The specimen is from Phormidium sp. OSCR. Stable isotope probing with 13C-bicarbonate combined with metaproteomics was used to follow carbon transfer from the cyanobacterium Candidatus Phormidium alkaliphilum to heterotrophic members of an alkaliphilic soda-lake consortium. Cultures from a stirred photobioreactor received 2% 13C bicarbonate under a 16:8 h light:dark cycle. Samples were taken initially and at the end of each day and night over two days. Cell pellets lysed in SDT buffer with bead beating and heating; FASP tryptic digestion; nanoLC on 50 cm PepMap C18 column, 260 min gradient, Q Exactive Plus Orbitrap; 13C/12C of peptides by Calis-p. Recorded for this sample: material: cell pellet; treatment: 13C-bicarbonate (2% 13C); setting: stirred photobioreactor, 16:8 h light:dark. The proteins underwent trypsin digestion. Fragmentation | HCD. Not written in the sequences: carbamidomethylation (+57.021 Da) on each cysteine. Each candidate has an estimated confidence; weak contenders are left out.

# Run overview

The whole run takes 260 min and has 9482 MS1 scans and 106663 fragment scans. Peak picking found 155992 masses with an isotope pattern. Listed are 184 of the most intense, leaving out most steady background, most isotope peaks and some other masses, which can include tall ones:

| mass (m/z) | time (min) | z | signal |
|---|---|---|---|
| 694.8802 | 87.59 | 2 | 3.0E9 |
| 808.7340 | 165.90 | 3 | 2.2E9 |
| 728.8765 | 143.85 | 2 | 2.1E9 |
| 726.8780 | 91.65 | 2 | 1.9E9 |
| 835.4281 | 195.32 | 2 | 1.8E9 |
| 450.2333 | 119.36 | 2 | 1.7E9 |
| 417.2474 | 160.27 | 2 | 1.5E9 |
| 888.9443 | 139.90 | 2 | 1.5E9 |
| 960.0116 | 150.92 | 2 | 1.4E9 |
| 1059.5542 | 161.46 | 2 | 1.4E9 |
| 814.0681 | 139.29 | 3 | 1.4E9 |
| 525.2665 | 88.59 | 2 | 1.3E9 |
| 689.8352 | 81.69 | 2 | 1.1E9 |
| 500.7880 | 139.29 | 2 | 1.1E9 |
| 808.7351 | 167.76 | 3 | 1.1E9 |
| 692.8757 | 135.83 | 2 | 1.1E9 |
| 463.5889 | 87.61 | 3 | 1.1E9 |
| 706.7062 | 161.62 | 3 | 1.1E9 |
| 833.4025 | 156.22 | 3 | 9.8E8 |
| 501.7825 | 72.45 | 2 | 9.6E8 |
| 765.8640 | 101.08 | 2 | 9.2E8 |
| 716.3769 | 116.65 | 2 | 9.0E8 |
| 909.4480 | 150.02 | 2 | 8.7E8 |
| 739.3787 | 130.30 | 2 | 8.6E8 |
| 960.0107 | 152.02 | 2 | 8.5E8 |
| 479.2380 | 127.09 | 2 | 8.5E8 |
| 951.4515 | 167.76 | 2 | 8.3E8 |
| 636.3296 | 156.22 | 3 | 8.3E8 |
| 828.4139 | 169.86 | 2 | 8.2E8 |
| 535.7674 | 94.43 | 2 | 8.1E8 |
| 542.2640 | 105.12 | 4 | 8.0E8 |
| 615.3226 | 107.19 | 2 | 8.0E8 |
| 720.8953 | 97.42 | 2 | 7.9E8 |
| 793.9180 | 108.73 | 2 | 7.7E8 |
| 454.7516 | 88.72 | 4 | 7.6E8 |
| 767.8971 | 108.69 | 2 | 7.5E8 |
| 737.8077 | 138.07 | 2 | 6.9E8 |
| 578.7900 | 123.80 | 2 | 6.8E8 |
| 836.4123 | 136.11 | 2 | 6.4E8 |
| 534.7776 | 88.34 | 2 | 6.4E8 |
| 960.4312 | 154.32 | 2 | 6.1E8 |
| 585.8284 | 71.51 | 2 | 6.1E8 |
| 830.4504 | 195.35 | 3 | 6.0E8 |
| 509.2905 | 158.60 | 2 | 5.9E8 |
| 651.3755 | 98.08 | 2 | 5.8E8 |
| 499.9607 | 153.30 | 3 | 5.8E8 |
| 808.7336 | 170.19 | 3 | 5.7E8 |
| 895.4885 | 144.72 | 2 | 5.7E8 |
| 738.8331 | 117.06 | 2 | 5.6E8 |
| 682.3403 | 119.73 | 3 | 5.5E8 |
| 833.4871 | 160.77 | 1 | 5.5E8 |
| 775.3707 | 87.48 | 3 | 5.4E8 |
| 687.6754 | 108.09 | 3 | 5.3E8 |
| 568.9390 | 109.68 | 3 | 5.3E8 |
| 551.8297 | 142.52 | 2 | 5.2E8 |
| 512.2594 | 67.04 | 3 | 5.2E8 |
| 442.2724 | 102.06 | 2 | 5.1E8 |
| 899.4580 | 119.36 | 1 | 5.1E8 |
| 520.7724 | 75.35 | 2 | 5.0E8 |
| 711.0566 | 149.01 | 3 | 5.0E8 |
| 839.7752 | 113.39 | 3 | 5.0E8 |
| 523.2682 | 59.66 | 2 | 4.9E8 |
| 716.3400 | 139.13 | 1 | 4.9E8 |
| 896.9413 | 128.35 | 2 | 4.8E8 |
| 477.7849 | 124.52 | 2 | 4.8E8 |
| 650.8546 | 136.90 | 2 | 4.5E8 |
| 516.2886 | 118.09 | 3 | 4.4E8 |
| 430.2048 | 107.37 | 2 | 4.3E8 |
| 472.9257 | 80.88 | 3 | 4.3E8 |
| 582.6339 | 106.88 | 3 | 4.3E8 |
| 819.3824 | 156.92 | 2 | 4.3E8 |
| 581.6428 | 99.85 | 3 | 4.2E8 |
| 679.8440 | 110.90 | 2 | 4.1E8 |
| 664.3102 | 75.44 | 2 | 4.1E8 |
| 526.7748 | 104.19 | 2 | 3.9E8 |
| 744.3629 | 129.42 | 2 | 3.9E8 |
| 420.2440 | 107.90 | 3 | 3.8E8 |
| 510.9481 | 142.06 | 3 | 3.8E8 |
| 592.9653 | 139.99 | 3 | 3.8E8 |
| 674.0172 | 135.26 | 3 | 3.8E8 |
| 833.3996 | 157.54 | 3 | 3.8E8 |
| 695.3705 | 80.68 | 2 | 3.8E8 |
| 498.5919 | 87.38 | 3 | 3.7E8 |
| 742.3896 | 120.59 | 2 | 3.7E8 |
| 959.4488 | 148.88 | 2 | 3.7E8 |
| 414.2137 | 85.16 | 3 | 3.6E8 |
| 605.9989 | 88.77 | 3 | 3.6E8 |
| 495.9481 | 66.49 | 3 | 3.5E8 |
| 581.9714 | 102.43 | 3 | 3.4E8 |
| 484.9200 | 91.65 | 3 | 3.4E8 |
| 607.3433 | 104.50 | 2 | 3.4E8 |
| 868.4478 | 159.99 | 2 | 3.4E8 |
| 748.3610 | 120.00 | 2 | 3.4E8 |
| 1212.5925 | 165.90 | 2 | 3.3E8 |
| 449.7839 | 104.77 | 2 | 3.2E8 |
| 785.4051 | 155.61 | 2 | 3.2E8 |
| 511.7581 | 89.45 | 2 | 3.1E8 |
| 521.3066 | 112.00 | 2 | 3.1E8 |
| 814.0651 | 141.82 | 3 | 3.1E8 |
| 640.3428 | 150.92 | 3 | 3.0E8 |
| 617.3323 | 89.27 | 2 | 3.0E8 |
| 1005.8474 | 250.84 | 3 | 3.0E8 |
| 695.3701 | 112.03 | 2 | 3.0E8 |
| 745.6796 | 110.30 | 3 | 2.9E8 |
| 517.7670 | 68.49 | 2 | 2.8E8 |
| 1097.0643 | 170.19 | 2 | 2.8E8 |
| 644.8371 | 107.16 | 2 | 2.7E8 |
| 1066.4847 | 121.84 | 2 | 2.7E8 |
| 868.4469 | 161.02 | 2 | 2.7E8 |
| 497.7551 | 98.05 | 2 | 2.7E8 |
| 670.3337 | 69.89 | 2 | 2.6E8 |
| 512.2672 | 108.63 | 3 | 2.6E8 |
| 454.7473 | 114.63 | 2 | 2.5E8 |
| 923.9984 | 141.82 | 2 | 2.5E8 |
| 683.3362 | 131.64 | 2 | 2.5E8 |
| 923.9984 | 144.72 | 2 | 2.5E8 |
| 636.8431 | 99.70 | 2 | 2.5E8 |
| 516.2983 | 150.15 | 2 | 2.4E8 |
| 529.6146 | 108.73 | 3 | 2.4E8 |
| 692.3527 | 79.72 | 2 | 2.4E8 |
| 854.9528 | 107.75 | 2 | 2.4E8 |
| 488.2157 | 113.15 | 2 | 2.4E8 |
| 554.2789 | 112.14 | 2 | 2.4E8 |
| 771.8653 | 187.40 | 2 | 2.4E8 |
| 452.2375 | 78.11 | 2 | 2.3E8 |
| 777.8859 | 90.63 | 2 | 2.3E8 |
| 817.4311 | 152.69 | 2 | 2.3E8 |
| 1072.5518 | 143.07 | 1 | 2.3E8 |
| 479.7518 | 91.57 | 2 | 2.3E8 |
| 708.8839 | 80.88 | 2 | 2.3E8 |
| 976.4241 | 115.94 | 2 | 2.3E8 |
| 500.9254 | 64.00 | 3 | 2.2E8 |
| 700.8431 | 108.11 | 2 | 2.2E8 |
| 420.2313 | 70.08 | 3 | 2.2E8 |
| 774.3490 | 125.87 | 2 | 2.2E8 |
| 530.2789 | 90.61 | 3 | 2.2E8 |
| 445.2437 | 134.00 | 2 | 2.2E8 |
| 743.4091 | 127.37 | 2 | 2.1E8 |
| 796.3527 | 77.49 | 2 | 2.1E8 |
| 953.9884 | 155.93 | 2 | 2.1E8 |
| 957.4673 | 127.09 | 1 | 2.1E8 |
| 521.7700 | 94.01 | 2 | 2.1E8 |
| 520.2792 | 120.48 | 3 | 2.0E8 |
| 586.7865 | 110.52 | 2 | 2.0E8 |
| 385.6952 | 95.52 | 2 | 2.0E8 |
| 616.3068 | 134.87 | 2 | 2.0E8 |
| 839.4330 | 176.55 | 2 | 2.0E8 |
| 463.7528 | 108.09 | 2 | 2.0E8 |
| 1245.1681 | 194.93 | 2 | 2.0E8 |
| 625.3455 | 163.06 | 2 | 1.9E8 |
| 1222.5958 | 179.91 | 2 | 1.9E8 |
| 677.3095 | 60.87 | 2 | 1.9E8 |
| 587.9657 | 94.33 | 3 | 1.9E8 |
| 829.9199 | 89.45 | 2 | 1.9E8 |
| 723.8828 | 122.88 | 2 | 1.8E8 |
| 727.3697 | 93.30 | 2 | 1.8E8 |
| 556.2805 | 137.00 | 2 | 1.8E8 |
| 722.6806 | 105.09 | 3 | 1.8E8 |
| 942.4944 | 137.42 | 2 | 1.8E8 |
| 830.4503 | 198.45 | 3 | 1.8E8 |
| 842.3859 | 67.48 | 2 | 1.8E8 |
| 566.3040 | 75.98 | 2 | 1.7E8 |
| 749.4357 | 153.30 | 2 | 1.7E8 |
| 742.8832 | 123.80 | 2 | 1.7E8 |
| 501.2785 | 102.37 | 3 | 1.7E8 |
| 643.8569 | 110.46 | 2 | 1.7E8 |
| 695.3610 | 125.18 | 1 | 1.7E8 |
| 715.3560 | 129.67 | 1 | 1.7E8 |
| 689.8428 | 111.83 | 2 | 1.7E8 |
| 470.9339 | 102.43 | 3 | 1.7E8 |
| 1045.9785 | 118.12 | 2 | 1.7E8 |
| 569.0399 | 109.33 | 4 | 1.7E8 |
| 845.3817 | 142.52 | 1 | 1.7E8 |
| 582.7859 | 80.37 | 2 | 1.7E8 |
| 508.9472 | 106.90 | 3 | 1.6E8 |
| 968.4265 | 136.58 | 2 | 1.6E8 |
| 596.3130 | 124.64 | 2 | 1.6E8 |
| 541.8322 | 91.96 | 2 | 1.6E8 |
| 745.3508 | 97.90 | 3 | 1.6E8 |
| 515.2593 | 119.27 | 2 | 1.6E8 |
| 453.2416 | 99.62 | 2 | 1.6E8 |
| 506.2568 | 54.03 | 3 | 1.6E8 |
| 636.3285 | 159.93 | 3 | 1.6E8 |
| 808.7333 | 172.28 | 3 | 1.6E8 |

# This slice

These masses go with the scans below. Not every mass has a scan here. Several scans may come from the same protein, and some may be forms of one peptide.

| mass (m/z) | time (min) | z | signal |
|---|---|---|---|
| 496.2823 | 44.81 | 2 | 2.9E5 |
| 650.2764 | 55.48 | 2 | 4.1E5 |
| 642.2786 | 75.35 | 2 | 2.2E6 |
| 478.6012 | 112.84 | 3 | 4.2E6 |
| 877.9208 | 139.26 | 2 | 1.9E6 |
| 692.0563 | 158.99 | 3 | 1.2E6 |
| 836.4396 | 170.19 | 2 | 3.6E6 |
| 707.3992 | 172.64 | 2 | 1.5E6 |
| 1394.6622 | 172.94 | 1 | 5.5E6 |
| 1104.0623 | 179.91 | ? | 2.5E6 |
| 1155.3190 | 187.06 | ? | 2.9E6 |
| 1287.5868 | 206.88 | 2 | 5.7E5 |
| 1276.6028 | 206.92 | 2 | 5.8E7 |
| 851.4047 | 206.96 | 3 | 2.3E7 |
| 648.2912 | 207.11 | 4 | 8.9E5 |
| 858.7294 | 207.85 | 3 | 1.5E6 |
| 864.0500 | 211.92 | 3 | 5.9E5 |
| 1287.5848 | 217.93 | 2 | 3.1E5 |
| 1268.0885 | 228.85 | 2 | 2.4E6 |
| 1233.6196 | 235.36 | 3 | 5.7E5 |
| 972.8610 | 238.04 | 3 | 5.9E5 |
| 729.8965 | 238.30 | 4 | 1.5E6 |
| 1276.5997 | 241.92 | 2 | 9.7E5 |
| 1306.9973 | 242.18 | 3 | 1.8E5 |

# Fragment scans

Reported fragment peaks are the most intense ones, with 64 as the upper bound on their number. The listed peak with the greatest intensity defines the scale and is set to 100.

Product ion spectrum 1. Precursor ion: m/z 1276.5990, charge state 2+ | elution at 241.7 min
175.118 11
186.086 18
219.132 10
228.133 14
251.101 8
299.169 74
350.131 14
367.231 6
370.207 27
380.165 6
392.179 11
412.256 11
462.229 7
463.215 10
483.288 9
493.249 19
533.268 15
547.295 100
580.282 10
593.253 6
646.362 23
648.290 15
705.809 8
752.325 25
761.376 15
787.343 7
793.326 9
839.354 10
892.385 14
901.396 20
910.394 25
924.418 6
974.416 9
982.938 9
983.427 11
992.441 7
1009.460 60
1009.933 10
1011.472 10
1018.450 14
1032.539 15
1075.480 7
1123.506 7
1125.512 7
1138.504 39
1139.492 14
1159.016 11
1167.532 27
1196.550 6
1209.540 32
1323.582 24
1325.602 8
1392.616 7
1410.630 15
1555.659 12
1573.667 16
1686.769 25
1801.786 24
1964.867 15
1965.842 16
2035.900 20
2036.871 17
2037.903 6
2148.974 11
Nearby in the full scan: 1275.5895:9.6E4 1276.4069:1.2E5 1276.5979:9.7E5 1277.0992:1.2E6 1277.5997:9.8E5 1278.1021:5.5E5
Peptide candidates:
1) ANHGLSGDSAVEANSYLDYAINALS - confident
Explained peaks:
- b2, 186.086
- y2, 219.132
- int IN, 228.133
- int SY, 251.101
- int AIN, 299.169
- int DYA, 350.131
- int AINA, 370.207
- b4, 380.165
- int YLD, 392.179
- int YAIN, 462.229
- int LDYA, 463.215
- b5, 493.249
- b6, 580.282
- b15++, 705.809
- b8, 752.325
- b16++, 787.343
- b9, 839.354
- b10-H2O, 892.385
- b18++, 901.396
- b10, 910.394
- b19-NH3++, 974.416
- b19++, 982.938
- b11-NH3, 992.441
- b11, 1009.460
- b20-NH3++, 1009.933
- b20++, 1018.450
- b22-NH3++, 1123.506
- b12, 1138.504
- b23-NH3++, 1159.016
- b23++, 1167.532
- b13, 1209.540
- b14, 1323.582
- b15-H2O, 1392.616
- b15, 1410.630
- b16-H2O, 1555.659
- b16, 1573.667
- b17, 1686.769
- b18, 1801.786
- b19, 1964.867
- b20, 2035.900
- b21, 2148.974

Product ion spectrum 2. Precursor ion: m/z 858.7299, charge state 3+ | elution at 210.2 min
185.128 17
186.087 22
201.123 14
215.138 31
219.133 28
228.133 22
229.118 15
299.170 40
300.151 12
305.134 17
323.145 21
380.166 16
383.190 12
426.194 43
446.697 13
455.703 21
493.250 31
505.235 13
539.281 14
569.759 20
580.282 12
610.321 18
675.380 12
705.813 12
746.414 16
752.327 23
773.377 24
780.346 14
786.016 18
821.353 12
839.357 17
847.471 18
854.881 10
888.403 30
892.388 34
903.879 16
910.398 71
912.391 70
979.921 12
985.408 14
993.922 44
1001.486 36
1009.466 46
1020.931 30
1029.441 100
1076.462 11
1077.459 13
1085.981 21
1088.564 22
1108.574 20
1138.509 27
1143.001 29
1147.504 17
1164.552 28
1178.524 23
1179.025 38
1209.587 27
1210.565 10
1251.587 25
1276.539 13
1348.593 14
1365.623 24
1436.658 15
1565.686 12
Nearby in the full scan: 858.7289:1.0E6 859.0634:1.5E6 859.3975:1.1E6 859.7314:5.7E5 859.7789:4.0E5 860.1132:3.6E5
Compared with scan 1, this peptide measures about 21.98 Da heavier. Recurring here: scan 1's b6, b8, b9, b10, b11, b12, b15++ and y2. Shifted by that mass, divided by the ion's charge: scan 1's b18++ to 912.391, b19++ to 993.922, b20++ to 1029.441, b23++ to 1178.524.
Peptide candidates:
1) ANHGLSGDSAVEANSYLDYAINALS, carrying a sodium ion in place of a proton (+21.982 Da) at an undetermined site - fairly confident
Explained peaks:
- int AI, 185.128
- b2, 186.087
- y2-H2O, 201.123
- y2, 219.133
- int IN, 228.133
- int VE, 229.118
- int AIN, 299.170
- b3-H2O, 305.134
- b3, 323.145
- b4, 380.166
- b10-H2O++, 446.697
- b10++, 455.703
- b5, 493.250
- b11++, 505.235
- b12++, 569.759
- b6, 580.282
- b15++, 705.813
- b8, 752.327
- b9-H2O, 821.353
- b9, 839.357
- y8, 888.403
- b10-H2O, 892.388
- b18-NH3++, 903.879
- b10, 910.398
- b18++, 912.391
- b19-NH3++, 985.408
- b19++, 993.922
- y9, 1001.486
- b11, 1009.466
- b20-NH3++, 1020.931
- b20++, 1029.441
- b21++, 1085.981
- b12, 1138.509
- b22++, 1143.001
- y10, 1164.552
- b23++, 1178.524
- b23++ isotope, 1179.025
- y11, 1251.587
- y12-NH3, 1348.593
- y12, 1365.623
- y13, 1436.658

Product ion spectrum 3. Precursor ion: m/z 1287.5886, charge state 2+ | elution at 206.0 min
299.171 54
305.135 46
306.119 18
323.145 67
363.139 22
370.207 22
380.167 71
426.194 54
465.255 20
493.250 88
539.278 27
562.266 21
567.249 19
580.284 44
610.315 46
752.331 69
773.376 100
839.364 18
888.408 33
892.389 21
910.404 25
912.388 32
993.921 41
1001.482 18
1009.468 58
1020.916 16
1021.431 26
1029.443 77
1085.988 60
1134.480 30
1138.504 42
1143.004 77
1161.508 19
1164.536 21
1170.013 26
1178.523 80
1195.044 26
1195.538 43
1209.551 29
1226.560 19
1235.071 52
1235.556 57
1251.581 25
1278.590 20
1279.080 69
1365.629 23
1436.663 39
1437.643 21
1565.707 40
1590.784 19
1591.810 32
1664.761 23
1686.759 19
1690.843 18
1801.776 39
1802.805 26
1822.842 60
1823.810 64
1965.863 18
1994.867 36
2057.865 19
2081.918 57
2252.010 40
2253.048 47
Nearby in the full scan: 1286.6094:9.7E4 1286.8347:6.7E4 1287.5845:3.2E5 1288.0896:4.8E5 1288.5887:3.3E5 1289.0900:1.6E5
The same neutral mass as scan 2, in a different charge state, but 4 min earlier. Shared peaks include scan 2's b22++, b23++, y8, y9, y10, y11, y12 and y13.
Peptide candidates:
1) ANHGLSGDSAVEANSYLDYAINALS + a sodium ion in place of a proton (+21.982 Da) (site open) - fairly confident
Explained peaks:
- int AIN, 299.171
- b3-H2O, 305.135
- b3-NH3, 306.119
- b3, 323.145
- b4-NH3, 363.139
- int AINA, 370.207
- b4, 380.167
- a5, 465.255
- b5, 493.250
- b6-H2O, 562.266
- b6, 580.284
- b8, 752.331
- b9, 839.364
- y8, 888.408
- b10-H2O, 892.389
- b10, 910.404
- b18++, 912.388
- b19++, 993.921
- y9, 1001.482
- b11, 1009.468
- b20-NH3++, 1020.916
- b20++, 1029.443
- b21++, 1085.988
- b22-NH3++, 1134.480
- b12, 1138.504
- b22++, 1143.004
- y10, 1164.536
- b23-NH3++, 1170.013
- b23++, 1178.523
- y23++, 1195.044
- y23++ isotope, 1195.538
- b13, 1209.551
- b24-NH3++, 1226.560
- b24++, 1235.071
- y11, 1251.581
- precursor-H2O++, 1278.590
- precursor-NH3++, 1279.080
- y12, 1365.629
- y13, 1436.663
- y14, 1565.707
- y15, 1664.761
- b17, 1686.759
- y17, 1822.842
- b18, 1823.810
- y19, 1994.867
- b20, 2057.865
- y20, 2081.918
- y22, 2252.010

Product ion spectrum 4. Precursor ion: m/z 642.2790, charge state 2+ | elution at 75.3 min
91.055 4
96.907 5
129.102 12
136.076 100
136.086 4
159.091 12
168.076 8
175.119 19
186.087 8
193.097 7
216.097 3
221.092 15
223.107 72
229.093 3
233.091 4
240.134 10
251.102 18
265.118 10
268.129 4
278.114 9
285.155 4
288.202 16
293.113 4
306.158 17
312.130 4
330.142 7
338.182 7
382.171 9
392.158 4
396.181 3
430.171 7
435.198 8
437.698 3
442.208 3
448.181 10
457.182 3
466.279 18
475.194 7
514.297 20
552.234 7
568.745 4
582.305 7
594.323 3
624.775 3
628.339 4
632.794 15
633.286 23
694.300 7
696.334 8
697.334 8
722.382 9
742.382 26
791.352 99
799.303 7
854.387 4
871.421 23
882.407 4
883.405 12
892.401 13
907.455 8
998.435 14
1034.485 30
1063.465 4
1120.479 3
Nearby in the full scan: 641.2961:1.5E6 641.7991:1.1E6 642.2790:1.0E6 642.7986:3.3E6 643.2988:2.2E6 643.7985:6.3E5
Peptide candidates:
1) YGGNTPCVEMR - confident
From: Beta-lactamase domain protein (Osc7112_2890, K9VJ66, Phormidium nigroviride)
Explained peaks:
- imm(Y), 136.076
- y1, 175.119
- a2, 193.097
- int NT, 216.097
- b2, 221.092
- int GGN, 229.093
- b3, 278.114
- y2, 306.158
- int GGNT, 330.142
- b4, 392.158
- y6++, 396.181
- y3, 435.198
- y7-H2O++, 437.698
- b5-H2O, 475.194
- y10-NH3++, 552.234
- y5, 694.300
- y6, 791.352
- y7, 892.401
- y9, 1063.465
- y10, 1120.479
Probably mixed in: SYYENNPELR [z=2] - b2 251.102, y2 288.202, y4 514.297, y5 628.339, y6 742.382, y7 871.421, y8 1034.485

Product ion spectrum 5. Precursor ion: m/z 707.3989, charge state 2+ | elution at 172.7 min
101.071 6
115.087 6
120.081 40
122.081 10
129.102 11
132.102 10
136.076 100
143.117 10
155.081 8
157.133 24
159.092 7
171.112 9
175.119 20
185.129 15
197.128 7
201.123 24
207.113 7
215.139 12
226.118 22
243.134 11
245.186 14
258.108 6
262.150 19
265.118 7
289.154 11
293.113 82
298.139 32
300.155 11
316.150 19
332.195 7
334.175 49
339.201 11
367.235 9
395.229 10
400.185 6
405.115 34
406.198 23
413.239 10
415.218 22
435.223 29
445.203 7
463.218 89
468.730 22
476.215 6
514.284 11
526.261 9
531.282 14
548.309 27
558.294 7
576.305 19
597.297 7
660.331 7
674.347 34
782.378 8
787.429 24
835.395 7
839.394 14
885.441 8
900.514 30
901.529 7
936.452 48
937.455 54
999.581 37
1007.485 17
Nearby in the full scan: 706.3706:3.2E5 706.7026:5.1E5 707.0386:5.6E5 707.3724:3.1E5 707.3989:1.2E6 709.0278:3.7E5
Peptide candidates:
1) DSLVVILPESVSR - confident
Explained peaks:
- y1, 175.119
- y2, 262.150
- b3-H2O, 298.139
- b3, 316.150
- b4, 415.218
- b5, 514.284
- y6, 674.347
- y7, 787.429
- y8, 900.514
- y9, 999.581

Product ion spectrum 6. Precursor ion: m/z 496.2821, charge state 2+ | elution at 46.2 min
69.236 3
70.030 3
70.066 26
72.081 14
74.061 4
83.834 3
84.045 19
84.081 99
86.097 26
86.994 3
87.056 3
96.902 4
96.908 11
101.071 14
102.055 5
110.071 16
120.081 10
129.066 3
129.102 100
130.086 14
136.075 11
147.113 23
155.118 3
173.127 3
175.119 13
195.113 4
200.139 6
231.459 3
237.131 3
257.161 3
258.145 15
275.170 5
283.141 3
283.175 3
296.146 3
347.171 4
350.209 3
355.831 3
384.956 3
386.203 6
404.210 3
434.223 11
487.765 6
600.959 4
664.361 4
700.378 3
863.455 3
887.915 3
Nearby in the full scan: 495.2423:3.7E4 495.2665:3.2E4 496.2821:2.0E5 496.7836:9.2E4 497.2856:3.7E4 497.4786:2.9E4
Peptide candidates:
1) KAQFLEQK - confident
Explained peaks:
- imm(E-H2O), 84.045
- imm(K-NH3), 84.081
- imm(L/I), 86.097
- imm(Q), 101.071
- imm(E), 102.055
- imm(F), 120.081
- y1-H2O, 129.102
- y1-NH3, 130.086
- y1, 147.113
- b2, 200.139
- y2-H2O, 257.161
- y2-NH3, 258.145
- y2, 275.170
- int AQF, 347.171
- y3-H2O, 386.203
- y3, 404.210
- precursor-NH3++, 487.765
- y5, 664.361
- y7, 863.455

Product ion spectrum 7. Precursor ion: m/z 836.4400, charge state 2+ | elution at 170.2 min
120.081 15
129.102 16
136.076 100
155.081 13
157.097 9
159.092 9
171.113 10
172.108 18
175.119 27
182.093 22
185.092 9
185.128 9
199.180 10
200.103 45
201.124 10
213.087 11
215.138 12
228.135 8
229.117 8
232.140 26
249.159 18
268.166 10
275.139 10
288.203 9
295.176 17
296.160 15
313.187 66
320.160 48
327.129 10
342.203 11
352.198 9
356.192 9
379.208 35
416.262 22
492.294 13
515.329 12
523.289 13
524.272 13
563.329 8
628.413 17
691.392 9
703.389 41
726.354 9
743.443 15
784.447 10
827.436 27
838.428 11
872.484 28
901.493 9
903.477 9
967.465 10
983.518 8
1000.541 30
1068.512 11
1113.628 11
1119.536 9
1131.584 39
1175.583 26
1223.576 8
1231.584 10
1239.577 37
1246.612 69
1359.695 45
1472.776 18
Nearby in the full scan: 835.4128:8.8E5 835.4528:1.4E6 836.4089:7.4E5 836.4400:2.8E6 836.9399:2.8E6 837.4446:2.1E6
Peptide candidates:
1) QAIIDMQEDLVQLR - confident
Explained peaks:
- a2, 172.108
- y1, 175.119
- b2-H2O, 182.093
- int AI, 185.128
- b2, 200.103
- int ID-CO, 201.124
- int VQ, 228.135
- int ID, 229.117
- y2, 288.203
- b3-H2O, 295.176
- b3-NH3, 296.160
- b3, 313.187
- int IID, 342.203
- y3, 416.262
- y4, 515.329
- b5-H2O, 523.289
- b5-NH3, 524.272
- y5, 628.413
- y6, 743.443
- precursor-H2O++, 827.436
- y7, 872.484
- y8-NH3, 983.518
- y8, 1000.541
- y9, 1131.584
- y10, 1246.612
- y11, 1359.695
- y12, 1472.776

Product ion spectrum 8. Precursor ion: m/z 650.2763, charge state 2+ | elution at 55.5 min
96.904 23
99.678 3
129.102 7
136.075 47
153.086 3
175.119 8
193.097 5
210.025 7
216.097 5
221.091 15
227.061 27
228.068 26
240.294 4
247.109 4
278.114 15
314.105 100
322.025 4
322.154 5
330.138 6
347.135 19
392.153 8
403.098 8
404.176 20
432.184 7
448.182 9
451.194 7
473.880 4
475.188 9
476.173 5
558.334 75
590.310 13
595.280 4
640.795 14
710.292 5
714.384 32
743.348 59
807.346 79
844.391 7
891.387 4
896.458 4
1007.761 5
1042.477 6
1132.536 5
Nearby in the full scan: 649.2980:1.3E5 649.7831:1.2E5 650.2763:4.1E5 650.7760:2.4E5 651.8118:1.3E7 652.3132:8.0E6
Relative to scan 4, this peptide measures about 15.99 Da heavier. The peaks in common include scan 4's b2, b3, b4 and y1. Moved by the same mass, divided by the ion's charge: that scan's y2 to 322.154, y3 to 451.194, y5 to 710.292, y6 to 807.346, y6++ to 404.176.
Peptide candidates:
1) YGGNTPCVEM[Oxidation]R - confident
From: Beta-lactamase domain protein (Osc7112_2890, K9VJ66, Phormidium nigroviride)
Explained peaks:
- imm(Y), 136.075
- y1, 175.119
- a2, 193.097
- b2, 221.091
- b3, 278.114
- y2, 322.154
- int GGNT, 330.138
- y5-NH3++, 347.135
- b4, 392.153
- y6++, 404.176
- y3, 451.194
- b5-H2O, 475.188
- b5-NH3, 476.173
- y5, 710.292
- y6-CH4SO, 743.348
- y6, 807.346
- y7-CH4SO, 844.391

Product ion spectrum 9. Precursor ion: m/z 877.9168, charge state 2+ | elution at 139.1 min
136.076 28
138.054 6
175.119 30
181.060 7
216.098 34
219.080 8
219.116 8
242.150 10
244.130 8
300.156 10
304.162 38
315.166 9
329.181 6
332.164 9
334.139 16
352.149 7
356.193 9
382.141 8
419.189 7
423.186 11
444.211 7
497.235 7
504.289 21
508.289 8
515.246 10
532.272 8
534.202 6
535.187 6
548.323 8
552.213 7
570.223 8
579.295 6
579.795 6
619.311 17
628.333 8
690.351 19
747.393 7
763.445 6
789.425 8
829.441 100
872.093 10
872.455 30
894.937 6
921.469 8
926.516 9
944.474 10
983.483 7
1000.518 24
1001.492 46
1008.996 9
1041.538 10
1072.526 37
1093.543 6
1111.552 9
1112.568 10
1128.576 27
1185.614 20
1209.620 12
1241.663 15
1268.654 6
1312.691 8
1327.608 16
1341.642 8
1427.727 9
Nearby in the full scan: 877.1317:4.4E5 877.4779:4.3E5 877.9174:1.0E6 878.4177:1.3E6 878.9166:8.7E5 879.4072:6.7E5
Peptide candidates:
1) STYAM[Oxidation]LAGDPSILDER - confident
Explained peaks:
- imm(Y), 136.076
- y1, 175.119
- int AM[Oxidation], 219.080
- int LAG, 242.150
- y2, 304.162
- int AM[Oxidation]L, 332.164
- b3-H2O, 334.139
- b3, 352.149
- int YAM[Oxidation], 382.141
- y3, 419.189
- b4, 423.186
- y4-NH3, 515.246
- y4, 532.272
- b5-H2O, 552.213
- b5, 570.223
- b6-CH4SO, 619.311
- y5-NH3, 628.333
- y7, 829.441
- y8, 944.474
- y9-H2O, 983.483
- y9, 1001.492
- y10, 1072.526
- y11, 1185.614
- y12-CH4SO, 1268.654

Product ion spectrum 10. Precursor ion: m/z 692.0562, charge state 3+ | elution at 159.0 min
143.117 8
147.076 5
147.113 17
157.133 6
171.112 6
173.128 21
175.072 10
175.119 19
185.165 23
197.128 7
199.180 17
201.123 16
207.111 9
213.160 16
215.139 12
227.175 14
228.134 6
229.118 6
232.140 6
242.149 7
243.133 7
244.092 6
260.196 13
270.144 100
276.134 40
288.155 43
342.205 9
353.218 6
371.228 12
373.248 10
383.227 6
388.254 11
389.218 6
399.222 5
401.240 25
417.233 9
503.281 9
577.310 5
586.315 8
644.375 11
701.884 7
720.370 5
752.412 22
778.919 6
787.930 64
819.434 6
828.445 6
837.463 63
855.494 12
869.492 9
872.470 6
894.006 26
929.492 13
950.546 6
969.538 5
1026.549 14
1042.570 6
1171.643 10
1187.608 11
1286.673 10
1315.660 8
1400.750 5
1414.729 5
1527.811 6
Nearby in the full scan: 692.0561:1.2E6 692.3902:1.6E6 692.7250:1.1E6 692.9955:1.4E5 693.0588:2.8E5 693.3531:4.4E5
Peptide candidates:
1) SSLLVATDIYRPAAIDQLK - confident
Explained peaks:
- int VA-CO, 143.117
- a2, 147.076
- y1, 147.113
- int VA, 171.112
- int SL-CO, 173.128
- b2, 175.072
- int LV-CO, 185.165
- int LL-CO, 199.180
- int SL, 201.123
- int LV, 213.160
- int LL, 227.175
- int DI, 229.118
- int QL, 242.149
- int DQ, 244.092
- y2, 260.196
- b3-H2O, 270.144
- b3, 288.155
- int PAAI, 353.218
- y3-NH3, 371.228
- b4-H2O, 383.227
- y3, 388.254
- b4, 401.240
- y4, 503.281
- y11++, 644.375
- y12++, 701.884
- y13++, 752.412
- y14-H2O++, 778.919
- y14++, 787.930
- y15++, 837.463
- y8, 855.494
- y16++, 894.006
- y17++, 950.546

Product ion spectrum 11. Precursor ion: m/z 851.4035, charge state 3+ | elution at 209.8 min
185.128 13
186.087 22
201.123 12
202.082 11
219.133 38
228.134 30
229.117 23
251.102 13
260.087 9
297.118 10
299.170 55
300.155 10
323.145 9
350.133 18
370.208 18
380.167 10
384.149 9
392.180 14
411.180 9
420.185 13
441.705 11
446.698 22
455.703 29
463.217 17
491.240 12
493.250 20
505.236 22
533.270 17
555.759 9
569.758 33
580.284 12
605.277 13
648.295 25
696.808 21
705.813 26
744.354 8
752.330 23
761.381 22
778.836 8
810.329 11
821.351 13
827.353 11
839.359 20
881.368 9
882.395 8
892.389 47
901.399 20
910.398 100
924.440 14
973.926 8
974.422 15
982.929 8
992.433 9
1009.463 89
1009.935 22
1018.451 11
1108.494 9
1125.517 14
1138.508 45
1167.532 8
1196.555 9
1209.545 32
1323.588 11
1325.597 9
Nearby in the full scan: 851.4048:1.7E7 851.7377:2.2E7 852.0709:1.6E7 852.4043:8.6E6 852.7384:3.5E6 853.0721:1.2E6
Same neutral mass as scan 1, in a different charge state, but 32 min earlier. Shared peaks include that scan's b13, b14, b15++, b18++, b19++, b20++, b23++ and y2.
Peptide candidates:
1) ANHGLSGDSAVEANSYLDYAINALS - confident
Explained peaks:
- int AI, 185.128
- b2, 186.087
- y2-H2O, 201.123
- int NS, 202.082
- y2, 219.133
- int IN, 228.134
- int VE, 229.117
- int SY, 251.102
- int SGD, 260.087
- int AIN, 299.170
- int AVE, 300.155
- b3, 323.145
- int DYA, 350.133
- int AINA, 370.208
- b4, 380.167
- int YLD, 392.180
- b9-H2O++, 411.180
- b9++, 420.185
- b10-H2O++, 446.698
- b10++, 455.703
- int LDYA, 463.217
- b5, 493.250
- b11++, 505.236
- b12++, 569.758
- b6, 580.284
- b13++, 605.277
- b15-H2O++, 696.808
- b15++, 705.813
- b8, 752.330
- b16-NH3++, 778.836
- b9-H2O, 821.351
- b9, 839.359
- b10-H2O, 892.389
- b18++, 901.399
- b10, 910.398
- b19-H2O++, 973.926
- b19-NH3++, 974.422
- b19++, 982.929
- b11-NH3, 992.433
- b11, 1009.463
- b20-NH3++, 1009.935
- b20++, 1018.451
- b12, 1138.508
- b23++, 1167.532
- b13, 1209.545
- b14, 1323.588

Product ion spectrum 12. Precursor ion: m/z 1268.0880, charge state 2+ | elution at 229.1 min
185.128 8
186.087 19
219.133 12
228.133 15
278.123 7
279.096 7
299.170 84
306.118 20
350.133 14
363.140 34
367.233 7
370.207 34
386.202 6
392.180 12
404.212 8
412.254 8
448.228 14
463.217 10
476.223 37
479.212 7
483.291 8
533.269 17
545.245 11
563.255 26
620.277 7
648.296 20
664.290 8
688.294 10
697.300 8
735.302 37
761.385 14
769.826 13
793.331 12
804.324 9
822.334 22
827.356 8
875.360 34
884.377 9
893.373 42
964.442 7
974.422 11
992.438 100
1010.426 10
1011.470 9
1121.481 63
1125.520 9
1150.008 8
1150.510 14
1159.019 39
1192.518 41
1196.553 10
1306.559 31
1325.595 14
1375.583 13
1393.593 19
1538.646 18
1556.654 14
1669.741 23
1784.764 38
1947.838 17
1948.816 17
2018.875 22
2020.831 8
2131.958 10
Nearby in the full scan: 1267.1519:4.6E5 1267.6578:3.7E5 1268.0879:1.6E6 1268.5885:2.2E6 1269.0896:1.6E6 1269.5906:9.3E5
Compared with scan 1, this peptide measures about 17.02 Da lighter. Shared peaks include that scan's y2. Moved by the same mass: scan 1's b4 to 363.140, b5 to 476.223, b6 to 563.255, b8 to 735.302, b9 to 822.334.
Peptide candidates:
1) AN[Ammonia-loss]HGLSGDSAVEANSYLDYAINALS - leaning
Explained peaks:
- int AI, 185.128
- int AN, 186.087
- y2, 219.133
- int IN, 228.133
- a3, 278.123
- int DY, 279.096
- int AIN, 299.170
- b3, 306.118
- int DYA, 350.133
- b4, 363.140
- int AINA, 370.207
- y4-H2O, 386.202
- int YLD, 392.180
- y4, 404.212
- int INAL, 412.254
- a5, 448.228
- int LDYA, 463.217
- b5, 476.223
- int SYLD, 479.212
- b6-H2O, 545.245
- b6, 563.255
- b7, 620.277
- b15-H2O++, 688.294
- b15++, 697.300
- b8, 735.302
- b16-H2O++, 769.826
- b9-H2O, 804.324
- b9, 822.334
- b10-H2O, 875.360
- b18-NH3++, 884.377
- b10, 893.373
- a11, 964.442
- b19++, 974.422
- b11, 992.438
- b12, 1121.481
- b23-H2O++, 1150.008
- b23-NH3++, 1150.510
- b23++, 1159.019
- b13, 1192.518
- b14, 1306.559
- b15-H2O, 1375.583
- b15, 1393.593
- b16-H2O, 1538.646
- b16, 1556.654
- b17, 1669.741
- b18, 1784.764
- b19, 1947.838
- b20, 2018.875
- b21, 2131.958

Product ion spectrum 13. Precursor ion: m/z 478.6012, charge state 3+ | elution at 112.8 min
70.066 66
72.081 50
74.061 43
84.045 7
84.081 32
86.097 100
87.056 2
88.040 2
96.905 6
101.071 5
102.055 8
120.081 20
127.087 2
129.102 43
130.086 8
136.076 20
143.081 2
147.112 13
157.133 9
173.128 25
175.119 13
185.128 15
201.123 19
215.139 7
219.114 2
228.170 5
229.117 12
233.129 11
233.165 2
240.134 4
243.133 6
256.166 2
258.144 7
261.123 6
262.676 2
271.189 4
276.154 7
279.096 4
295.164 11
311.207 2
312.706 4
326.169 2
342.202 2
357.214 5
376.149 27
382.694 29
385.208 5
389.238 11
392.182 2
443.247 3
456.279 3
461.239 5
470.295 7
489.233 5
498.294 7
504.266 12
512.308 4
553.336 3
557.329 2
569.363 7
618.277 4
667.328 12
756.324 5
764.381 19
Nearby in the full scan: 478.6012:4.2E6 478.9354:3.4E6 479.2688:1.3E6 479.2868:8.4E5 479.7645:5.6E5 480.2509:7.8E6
Peptide candidates:
1) VKVELTPYDLEK - confident
Explained peaks:
- imm(P), 70.066
- imm(V), 72.081
- y1++, 74.061
- imm(E-H2O), 84.045
- imm(K-NH3), 84.081
- imm(L/I), 86.097
- imm(D), 88.040
- imm(E), 102.055
- y1-H2O, 129.102
- y1-NH3, 130.086
- imm(Y), 136.076
- y1, 147.112
- int VE-CO, 201.123
- int LT, 215.139
- b2, 228.170
- int VE, 229.117
- int PY-CO, 233.129
- int EL, 243.133
- y2-H2O, 258.144
- int PY, 261.123
- y2, 276.154
- int YD, 279.096
- int VEL, 342.202
- int KVE, 357.214
- int PYD, 376.149
- y6++, 382.694
- y3, 389.238
- int YDL, 392.182
- int VELT, 443.247
- b4, 456.279
- int KVEL, 470.295
- int PYDL, 489.233
- y4, 504.266
- b5, 569.363
- int PYDLE, 618.277
- y5, 667.328
- y6, 764.381

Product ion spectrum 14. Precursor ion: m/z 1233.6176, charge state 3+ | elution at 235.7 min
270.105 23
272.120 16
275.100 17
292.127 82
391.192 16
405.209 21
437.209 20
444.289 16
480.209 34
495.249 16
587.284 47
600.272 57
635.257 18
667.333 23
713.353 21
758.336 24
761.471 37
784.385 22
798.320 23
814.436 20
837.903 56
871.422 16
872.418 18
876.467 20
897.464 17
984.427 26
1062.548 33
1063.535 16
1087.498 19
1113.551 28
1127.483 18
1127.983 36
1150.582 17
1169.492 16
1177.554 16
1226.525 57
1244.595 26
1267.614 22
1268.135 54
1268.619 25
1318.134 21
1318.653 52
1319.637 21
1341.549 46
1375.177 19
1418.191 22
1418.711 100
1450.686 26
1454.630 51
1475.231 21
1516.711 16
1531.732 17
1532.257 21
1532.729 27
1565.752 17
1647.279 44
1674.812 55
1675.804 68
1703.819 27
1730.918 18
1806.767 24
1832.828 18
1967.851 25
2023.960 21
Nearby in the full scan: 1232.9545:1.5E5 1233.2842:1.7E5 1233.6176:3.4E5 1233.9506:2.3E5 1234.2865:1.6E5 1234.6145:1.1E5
Peptide candidates:
1) AGGPVDAVIEQLKPLLEPGDMIIDGGNSLYEDTDR picked at isotope +1 - fairly confident
Explained peaks:
- y3, 391.192
- y5, 635.257
- b8, 667.333
- y6, 798.320
- y18++, 984.427
- b12, 1150.582
- y10, 1169.492
- y11, 1226.525
- y12, 1341.549
- y26-H2O++, 1450.686
- y13, 1454.630
- b30++, 1532.257
- y28++, 1565.752
- y18, 1967.851

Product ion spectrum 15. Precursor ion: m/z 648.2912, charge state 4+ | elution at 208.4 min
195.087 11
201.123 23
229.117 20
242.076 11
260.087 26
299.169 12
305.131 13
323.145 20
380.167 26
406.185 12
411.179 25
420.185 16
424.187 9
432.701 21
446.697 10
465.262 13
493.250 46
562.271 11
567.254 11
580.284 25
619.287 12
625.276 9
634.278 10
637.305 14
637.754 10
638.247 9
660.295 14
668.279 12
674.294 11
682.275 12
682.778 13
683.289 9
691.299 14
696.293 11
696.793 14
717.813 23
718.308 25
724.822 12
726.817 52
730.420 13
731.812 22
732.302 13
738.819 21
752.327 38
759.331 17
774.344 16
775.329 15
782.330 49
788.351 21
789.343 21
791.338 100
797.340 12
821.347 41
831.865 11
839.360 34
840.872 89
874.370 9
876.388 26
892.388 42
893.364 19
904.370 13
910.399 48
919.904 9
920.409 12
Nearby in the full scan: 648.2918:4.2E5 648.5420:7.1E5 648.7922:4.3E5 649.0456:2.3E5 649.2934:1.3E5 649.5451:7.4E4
Peptide candidates:
1) ANHGLSGDSAVEANSYLDYAINALS and a calcium ion in place of two protons (+37.947 Da), position not fixed by the fragments - tentative
Explained peaks:
- y2-H2O, 201.123
- int SGD-H2O, 242.076
- int SGD, 260.087
- int AIN, 299.169
- b3-H2O, 305.131
- b3, 323.145
- b4, 380.167
- b9-H2O++, 411.179
- b9++, 420.185
- b10-H2O++, 446.697
- b5, 493.250
- b6-H2O, 562.271
- b6, 580.284
- b7-H2O, 619.287
- b7, 637.305
- b8, 752.327
- b9-H2O, 821.347
- b9, 839.360
- b10-H2O, 892.388
- b10-NH3, 893.364
- y8, 904.370
- b10, 910.399

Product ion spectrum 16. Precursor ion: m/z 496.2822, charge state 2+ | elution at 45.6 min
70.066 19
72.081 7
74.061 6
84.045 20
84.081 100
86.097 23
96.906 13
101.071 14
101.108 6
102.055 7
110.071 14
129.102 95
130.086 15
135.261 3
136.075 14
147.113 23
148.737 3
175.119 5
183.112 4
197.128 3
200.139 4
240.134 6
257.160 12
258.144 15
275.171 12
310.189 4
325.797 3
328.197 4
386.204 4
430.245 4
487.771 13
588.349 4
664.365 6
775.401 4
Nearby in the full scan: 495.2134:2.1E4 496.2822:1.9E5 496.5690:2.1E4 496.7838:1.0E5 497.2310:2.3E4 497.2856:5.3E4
Same precursor as scan 6. Recurring here: that scan's b2, y1, y2 and y5.
Peptide candidates:
1) KAQFLEQK - confident
Explained peaks:
- imm(E-H2O), 84.045
- imm(K-NH3), 84.081
- imm(L/I), 86.097
- imm(Q), 101.071
- a1, 101.108
- imm(E), 102.055
- y1-H2O, 129.102
- y1-NH3, 130.086
- y1, 147.113
- b2-NH3, 183.112
- b2, 200.139
- y2-H2O, 257.160
- y2-NH3, 258.144
- y2, 275.171
- b3-H2O, 310.189
- b3, 328.197
- y3-H2O, 386.204
- precursor-NH3++, 487.771
- b5, 588.349
- y5, 664.365
- y6-NH3, 775.401

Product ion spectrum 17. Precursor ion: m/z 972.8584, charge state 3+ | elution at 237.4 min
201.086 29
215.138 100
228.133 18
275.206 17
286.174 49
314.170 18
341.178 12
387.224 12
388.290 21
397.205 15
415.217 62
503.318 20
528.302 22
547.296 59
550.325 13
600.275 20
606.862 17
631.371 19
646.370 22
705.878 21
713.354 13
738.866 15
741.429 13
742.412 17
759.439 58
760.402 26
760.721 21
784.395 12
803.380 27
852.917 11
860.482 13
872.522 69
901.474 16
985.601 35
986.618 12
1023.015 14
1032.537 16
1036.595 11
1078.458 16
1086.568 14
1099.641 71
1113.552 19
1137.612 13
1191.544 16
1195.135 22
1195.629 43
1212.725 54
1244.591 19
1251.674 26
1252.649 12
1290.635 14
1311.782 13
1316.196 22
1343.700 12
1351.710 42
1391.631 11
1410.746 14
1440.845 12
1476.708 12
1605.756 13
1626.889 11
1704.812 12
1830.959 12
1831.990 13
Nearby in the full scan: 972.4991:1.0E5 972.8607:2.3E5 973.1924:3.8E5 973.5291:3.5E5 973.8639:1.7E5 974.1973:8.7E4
Peptide candidates:
1) TLAEIDSDKLGFADEVLNLIQQDLKK - confident
Explained peaks:
- int AE, 201.086
- b2, 215.138
- int LN, 228.133
- y2, 275.206
- b3, 286.174
- int LAE, 314.170
- a4, 387.224
- y3, 388.290
- b4-H2O, 397.205
- b4, 415.217
- y4, 503.318
- b5, 528.302
- y9++, 550.325
- y10++, 606.862
- y5, 631.371
- b14++, 738.866
- y6-H2O, 741.429
- y6-NH3, 742.412
- y6, 759.439
- b15++, 803.380
- b16++, 852.917
- y7, 872.522
- y24+++, 901.474
- y8, 985.601
- b19++, 1023.015
- y18++, 1036.595
- b10, 1086.568
- y9, 1099.641
- y20++, 1137.612
- y21++, 1195.135
- y21++ isotope, 1195.629
- y10, 1212.725
- y22++, 1251.674
- b12, 1290.635
- y11, 1311.782
- y23++, 1316.196
- b13-H2O, 1343.700
- y24++, 1351.710
- y12, 1440.845
- b14, 1476.708
- b15, 1605.756
- y14, 1626.889
- b16, 1704.812

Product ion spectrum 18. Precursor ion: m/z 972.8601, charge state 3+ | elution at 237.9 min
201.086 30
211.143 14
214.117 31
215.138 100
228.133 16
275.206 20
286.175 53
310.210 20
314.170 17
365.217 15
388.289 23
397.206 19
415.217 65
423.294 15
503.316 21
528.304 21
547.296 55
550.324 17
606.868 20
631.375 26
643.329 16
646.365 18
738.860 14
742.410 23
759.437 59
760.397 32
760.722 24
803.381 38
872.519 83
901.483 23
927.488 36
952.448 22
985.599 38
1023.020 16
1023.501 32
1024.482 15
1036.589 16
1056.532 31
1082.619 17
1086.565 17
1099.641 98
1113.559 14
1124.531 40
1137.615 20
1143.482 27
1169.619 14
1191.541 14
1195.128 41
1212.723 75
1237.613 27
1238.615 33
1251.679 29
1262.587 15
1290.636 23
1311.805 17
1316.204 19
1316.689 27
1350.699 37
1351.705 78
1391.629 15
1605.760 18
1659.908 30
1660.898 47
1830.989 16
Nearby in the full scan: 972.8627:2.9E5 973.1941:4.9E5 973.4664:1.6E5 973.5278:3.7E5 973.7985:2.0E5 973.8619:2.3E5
The same precursor as scan 17. The peaks in common include scan 17's y10++, y11, y18++, y20++, y21++, y22++, y23++ and y24++.
Peptide candidates:
1) TLAEIDSDKLGFADEVLNLIQQDLKK - confident
Explained peaks:
- int AE, 201.086
- b2, 215.138
- int LN, 228.133
- y2, 275.206
- b3, 286.175
- int LAE, 314.170
- y3, 388.289
- b4-H2O, 397.206
- b4, 415.217
- y4, 503.316
- b5, 528.304
- y9++, 550.324
- y10++, 606.868
- y5, 631.375
- b6, 643.329
- b14++, 738.860
- y6-NH3, 742.410
- y6, 759.437
- b15++, 803.381
- y7, 872.519
- y8, 985.599
- b19++, 1023.020
- y18++, 1036.589
- y9-NH3, 1082.619
- b10, 1086.565
- y9, 1099.641
- y20++, 1137.615
- y21++, 1195.128
- y10, 1212.723
- y22++, 1251.679
- y11, 1311.805
- y23++, 1316.204
- y24++, 1351.705
- b15, 1605.760
- y16, 1830.989

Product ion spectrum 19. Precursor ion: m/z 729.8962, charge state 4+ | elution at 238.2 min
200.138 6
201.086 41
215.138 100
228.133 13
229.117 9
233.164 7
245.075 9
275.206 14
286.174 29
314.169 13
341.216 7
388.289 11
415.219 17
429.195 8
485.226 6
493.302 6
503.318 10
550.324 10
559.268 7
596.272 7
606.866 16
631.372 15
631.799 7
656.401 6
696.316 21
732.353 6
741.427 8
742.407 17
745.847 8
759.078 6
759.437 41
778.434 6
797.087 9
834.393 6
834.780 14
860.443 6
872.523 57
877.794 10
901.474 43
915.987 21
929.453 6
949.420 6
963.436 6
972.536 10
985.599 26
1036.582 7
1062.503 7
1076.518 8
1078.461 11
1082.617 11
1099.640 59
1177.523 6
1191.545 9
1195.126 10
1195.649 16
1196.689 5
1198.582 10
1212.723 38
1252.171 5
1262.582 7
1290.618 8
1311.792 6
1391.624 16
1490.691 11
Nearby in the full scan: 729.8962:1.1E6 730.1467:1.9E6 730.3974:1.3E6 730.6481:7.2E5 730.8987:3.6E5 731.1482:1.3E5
The same neutral mass as scan 17, at another charge. Shared peaks include scan 17's y9, y9++, y10, y10++, y11, y18++, y21++ and y24+++.
Peptide candidates:
1) TLAEIDSDKLGFADEVLNLIQQDLKK - confident
Explained peaks:
- int LN-CO, 200.138
- int AE, 201.086
- b2, 215.138
- int LN, 228.133
- int ID, 229.117
- int DE, 245.075
- y2, 275.206
- b3, 286.174
- int LAE, 314.169
- int LNL, 341.216
- y3, 388.289
- b4, 415.219
- int AEID, 429.195
- y8++, 493.302
- y4, 503.318
- y9++, 550.324
- y10++, 606.866
- y5, 631.372
- y11++, 656.401
- y6-H2O, 741.427
- y6-NH3, 742.407
- y6, 759.437
- y13++, 778.434
- y21+++, 797.087
- y22+++, 834.780
- y7, 872.523
- y23+++, 877.794
- y24+++, 901.474
- y16++, 915.987
- y17++, 972.536
- y8, 985.599
- y18++, 1036.582
- y9-NH3, 1082.617
- y9, 1099.640
- y21++, 1195.126
- y10, 1212.723
- y11, 1311.792

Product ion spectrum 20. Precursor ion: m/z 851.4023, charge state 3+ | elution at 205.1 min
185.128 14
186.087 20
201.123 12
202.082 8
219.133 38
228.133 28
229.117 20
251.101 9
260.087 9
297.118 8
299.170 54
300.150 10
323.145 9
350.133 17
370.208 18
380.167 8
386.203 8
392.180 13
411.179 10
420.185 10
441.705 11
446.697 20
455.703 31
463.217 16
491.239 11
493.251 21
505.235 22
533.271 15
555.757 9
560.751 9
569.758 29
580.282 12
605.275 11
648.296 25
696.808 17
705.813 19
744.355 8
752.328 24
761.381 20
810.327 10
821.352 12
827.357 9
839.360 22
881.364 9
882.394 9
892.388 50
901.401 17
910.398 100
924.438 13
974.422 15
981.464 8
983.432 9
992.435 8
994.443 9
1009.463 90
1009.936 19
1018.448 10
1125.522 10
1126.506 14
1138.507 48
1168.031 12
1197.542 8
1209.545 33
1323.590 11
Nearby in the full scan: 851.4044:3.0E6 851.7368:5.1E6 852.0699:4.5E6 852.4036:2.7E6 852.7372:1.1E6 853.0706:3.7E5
Same neutral mass as scan 1, at another charge, but 37 min earlier. Shared peaks include scan 1's b11, b12, b13, b14, b15++, b18++, b20++ and y2.
Peptide candidates:
1) ANHGLSGDSAVEANSYLDYAINALS - confident
Explained peaks:
- int AI, 185.128
- b2, 186.087
- y2-H2O, 201.123
- int NS, 202.082
- y2, 219.133
- int IN, 228.133
- int VE, 229.117
- int SY, 251.101
- int SGD, 260.087
- int AIN, 299.170
- b3, 323.145
- int DYA, 350.133
- int AINA, 370.208
- b4, 380.167
- y4-H2O, 386.203
- int YLD, 392.180
- b9-H2O++, 411.179
- b9++, 420.185
- b10-H2O++, 446.697
- b10++, 455.703
- int LDYA, 463.217
- b5, 493.251
- b11++, 505.235
- b12-H2O++, 560.751
- b12++, 569.758
- b6, 580.282
- b13++, 605.275
- b15-H2O++, 696.808
- b15++, 705.813
- b8, 752.328
- b9-H2O, 821.352
- b9, 839.360
- b10-H2O, 892.388
- b18++, 901.401
- b10, 910.398
- b19-NH3++, 974.422
- a11, 981.464
- b11-NH3, 992.435
- b11, 1009.463
- b20-NH3++, 1009.936
- b20++, 1018.448
- b12, 1138.507
- b13, 1209.545
- b14, 1323.590

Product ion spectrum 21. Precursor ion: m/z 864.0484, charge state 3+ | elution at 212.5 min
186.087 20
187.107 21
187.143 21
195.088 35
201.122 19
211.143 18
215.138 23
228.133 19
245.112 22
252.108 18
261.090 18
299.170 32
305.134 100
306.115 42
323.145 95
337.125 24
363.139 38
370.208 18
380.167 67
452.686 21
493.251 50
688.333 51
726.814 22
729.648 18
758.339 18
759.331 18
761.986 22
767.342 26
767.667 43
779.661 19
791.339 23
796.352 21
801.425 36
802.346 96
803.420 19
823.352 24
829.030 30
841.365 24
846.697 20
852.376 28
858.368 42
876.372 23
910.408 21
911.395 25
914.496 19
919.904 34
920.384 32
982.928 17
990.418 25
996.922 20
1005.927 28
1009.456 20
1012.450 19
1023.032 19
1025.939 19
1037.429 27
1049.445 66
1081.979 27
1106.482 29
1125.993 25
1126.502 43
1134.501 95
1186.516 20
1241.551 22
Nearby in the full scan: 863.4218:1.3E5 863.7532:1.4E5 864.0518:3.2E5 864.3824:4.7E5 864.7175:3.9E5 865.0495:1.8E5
Peptide candidates:
1) ANHGLSGDSAVEANSYLDYAINALS with a calcium ion in place of two protons (+37.947 Da); the site is not settled - tentative
Explained peaks:
- b2, 186.087
- y2-H2O, 201.122
- int AIN, 299.170
- b3-H2O, 305.134
- b3-NH3, 306.115
- b3, 323.145
- b4-NH3, 363.139
- int AINA, 370.208
- b4, 380.167
- b5, 493.251
- precursor-NH3+++, 858.368
- b10, 910.408
- b18++, 920.384
- b11, 1009.456
- b20++, 1037.429
- b23++, 1186.516

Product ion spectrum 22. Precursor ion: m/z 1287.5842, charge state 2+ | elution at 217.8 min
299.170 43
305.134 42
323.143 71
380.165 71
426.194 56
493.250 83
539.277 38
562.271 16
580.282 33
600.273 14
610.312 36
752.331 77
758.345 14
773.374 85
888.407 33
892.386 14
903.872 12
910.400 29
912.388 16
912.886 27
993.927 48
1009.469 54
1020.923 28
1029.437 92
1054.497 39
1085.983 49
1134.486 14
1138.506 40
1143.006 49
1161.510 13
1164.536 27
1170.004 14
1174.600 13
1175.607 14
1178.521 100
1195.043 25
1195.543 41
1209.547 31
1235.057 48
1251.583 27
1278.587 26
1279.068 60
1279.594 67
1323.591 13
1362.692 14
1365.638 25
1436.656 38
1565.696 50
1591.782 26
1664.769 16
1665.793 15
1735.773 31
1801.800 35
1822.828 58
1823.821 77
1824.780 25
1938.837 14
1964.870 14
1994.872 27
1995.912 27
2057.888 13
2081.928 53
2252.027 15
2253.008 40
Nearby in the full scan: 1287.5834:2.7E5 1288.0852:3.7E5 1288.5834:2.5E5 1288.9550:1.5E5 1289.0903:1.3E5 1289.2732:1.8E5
Peptide candidates: not identified

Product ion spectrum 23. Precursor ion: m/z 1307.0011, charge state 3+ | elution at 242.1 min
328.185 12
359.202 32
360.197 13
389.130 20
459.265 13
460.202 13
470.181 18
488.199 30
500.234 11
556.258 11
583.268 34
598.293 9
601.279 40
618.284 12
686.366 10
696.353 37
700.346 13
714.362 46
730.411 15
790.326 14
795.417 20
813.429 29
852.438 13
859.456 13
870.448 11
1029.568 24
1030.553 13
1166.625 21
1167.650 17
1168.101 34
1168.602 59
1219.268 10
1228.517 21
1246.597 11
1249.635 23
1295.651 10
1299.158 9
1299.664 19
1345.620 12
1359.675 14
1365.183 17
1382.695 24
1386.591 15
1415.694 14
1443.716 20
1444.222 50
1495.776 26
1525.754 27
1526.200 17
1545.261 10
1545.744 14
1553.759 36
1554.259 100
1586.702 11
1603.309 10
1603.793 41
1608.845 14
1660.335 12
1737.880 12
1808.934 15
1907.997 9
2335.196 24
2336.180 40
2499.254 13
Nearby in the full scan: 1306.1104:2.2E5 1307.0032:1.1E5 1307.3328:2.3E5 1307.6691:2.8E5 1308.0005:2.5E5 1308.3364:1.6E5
Peptide candidates: unidentified

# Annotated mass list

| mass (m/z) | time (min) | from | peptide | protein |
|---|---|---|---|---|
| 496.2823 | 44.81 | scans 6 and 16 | KAQFLEQK | - |
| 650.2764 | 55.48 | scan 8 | YGGNTPCVEM[Oxidation]R | Beta-lactamase domain protein (K9VJ66) |
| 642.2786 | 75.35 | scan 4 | YGGNTPCVEMR | Beta-lactamase domain protein (K9VJ66) |
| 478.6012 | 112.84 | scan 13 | VKVELTPYDLEK | - |
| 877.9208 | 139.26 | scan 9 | STYAM[Oxidation]LAGDPSILDER | - |
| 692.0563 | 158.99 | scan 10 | SSLLVATDIYRPAAIDQLK | - |
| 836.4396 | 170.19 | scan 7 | QAIIDMQEDLVQLR | - |
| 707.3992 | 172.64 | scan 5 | DSLVVILPESVSR | - |
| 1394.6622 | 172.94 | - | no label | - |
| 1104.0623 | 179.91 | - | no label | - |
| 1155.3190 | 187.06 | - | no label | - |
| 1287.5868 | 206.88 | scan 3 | ANHGLSGDSAVEANSYLDYAINALS with a sodium ion in place of a proton (+21.982 Da) (unlocalised) | - |
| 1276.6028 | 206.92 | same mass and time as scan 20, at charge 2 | ANHGLSGDSAVEANSYLDYAINALS | - |
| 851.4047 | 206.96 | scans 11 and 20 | ANHGLSGDSAVEANSYLDYAINALS | - |
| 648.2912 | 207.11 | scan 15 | ANHGLSGDSAVEANSYLDYAINALS, carrying a calcium ion in place of two protons (+37.947 Da) at an undetermined site (only a guess) | - |
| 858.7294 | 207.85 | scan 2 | ANHGLSGDSAVEANSYLDYAINALS with a sodium ion in place of a proton (+21.982 Da); the site is not settled | - |
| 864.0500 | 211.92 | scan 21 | ANHGLSGDSAVEANSYLDYAINALS with a calcium ion in place of two protons (+37.947 Da); the site is not settled (only a guess) | - |
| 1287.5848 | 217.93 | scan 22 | no label | - |
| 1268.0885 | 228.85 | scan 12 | AN[Ammonia-loss]HGLSGDSAVEANSYLDYAINALS (uncertain) | - |
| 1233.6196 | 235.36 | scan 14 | AGGPVDAVIEQLKPLLEPGDMIIDGGNSLYEDTDR picked at isotope +1 | - |
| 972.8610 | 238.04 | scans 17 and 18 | TLAEIDSDKLGFADEVLNLIQQDLKK | - |
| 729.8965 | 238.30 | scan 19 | TLAEIDSDKLGFADEVLNLIQQDLKK | - |
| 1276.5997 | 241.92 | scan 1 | ANHGLSGDSAVEANSYLDYAINALS | - |
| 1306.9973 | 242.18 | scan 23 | no label | - |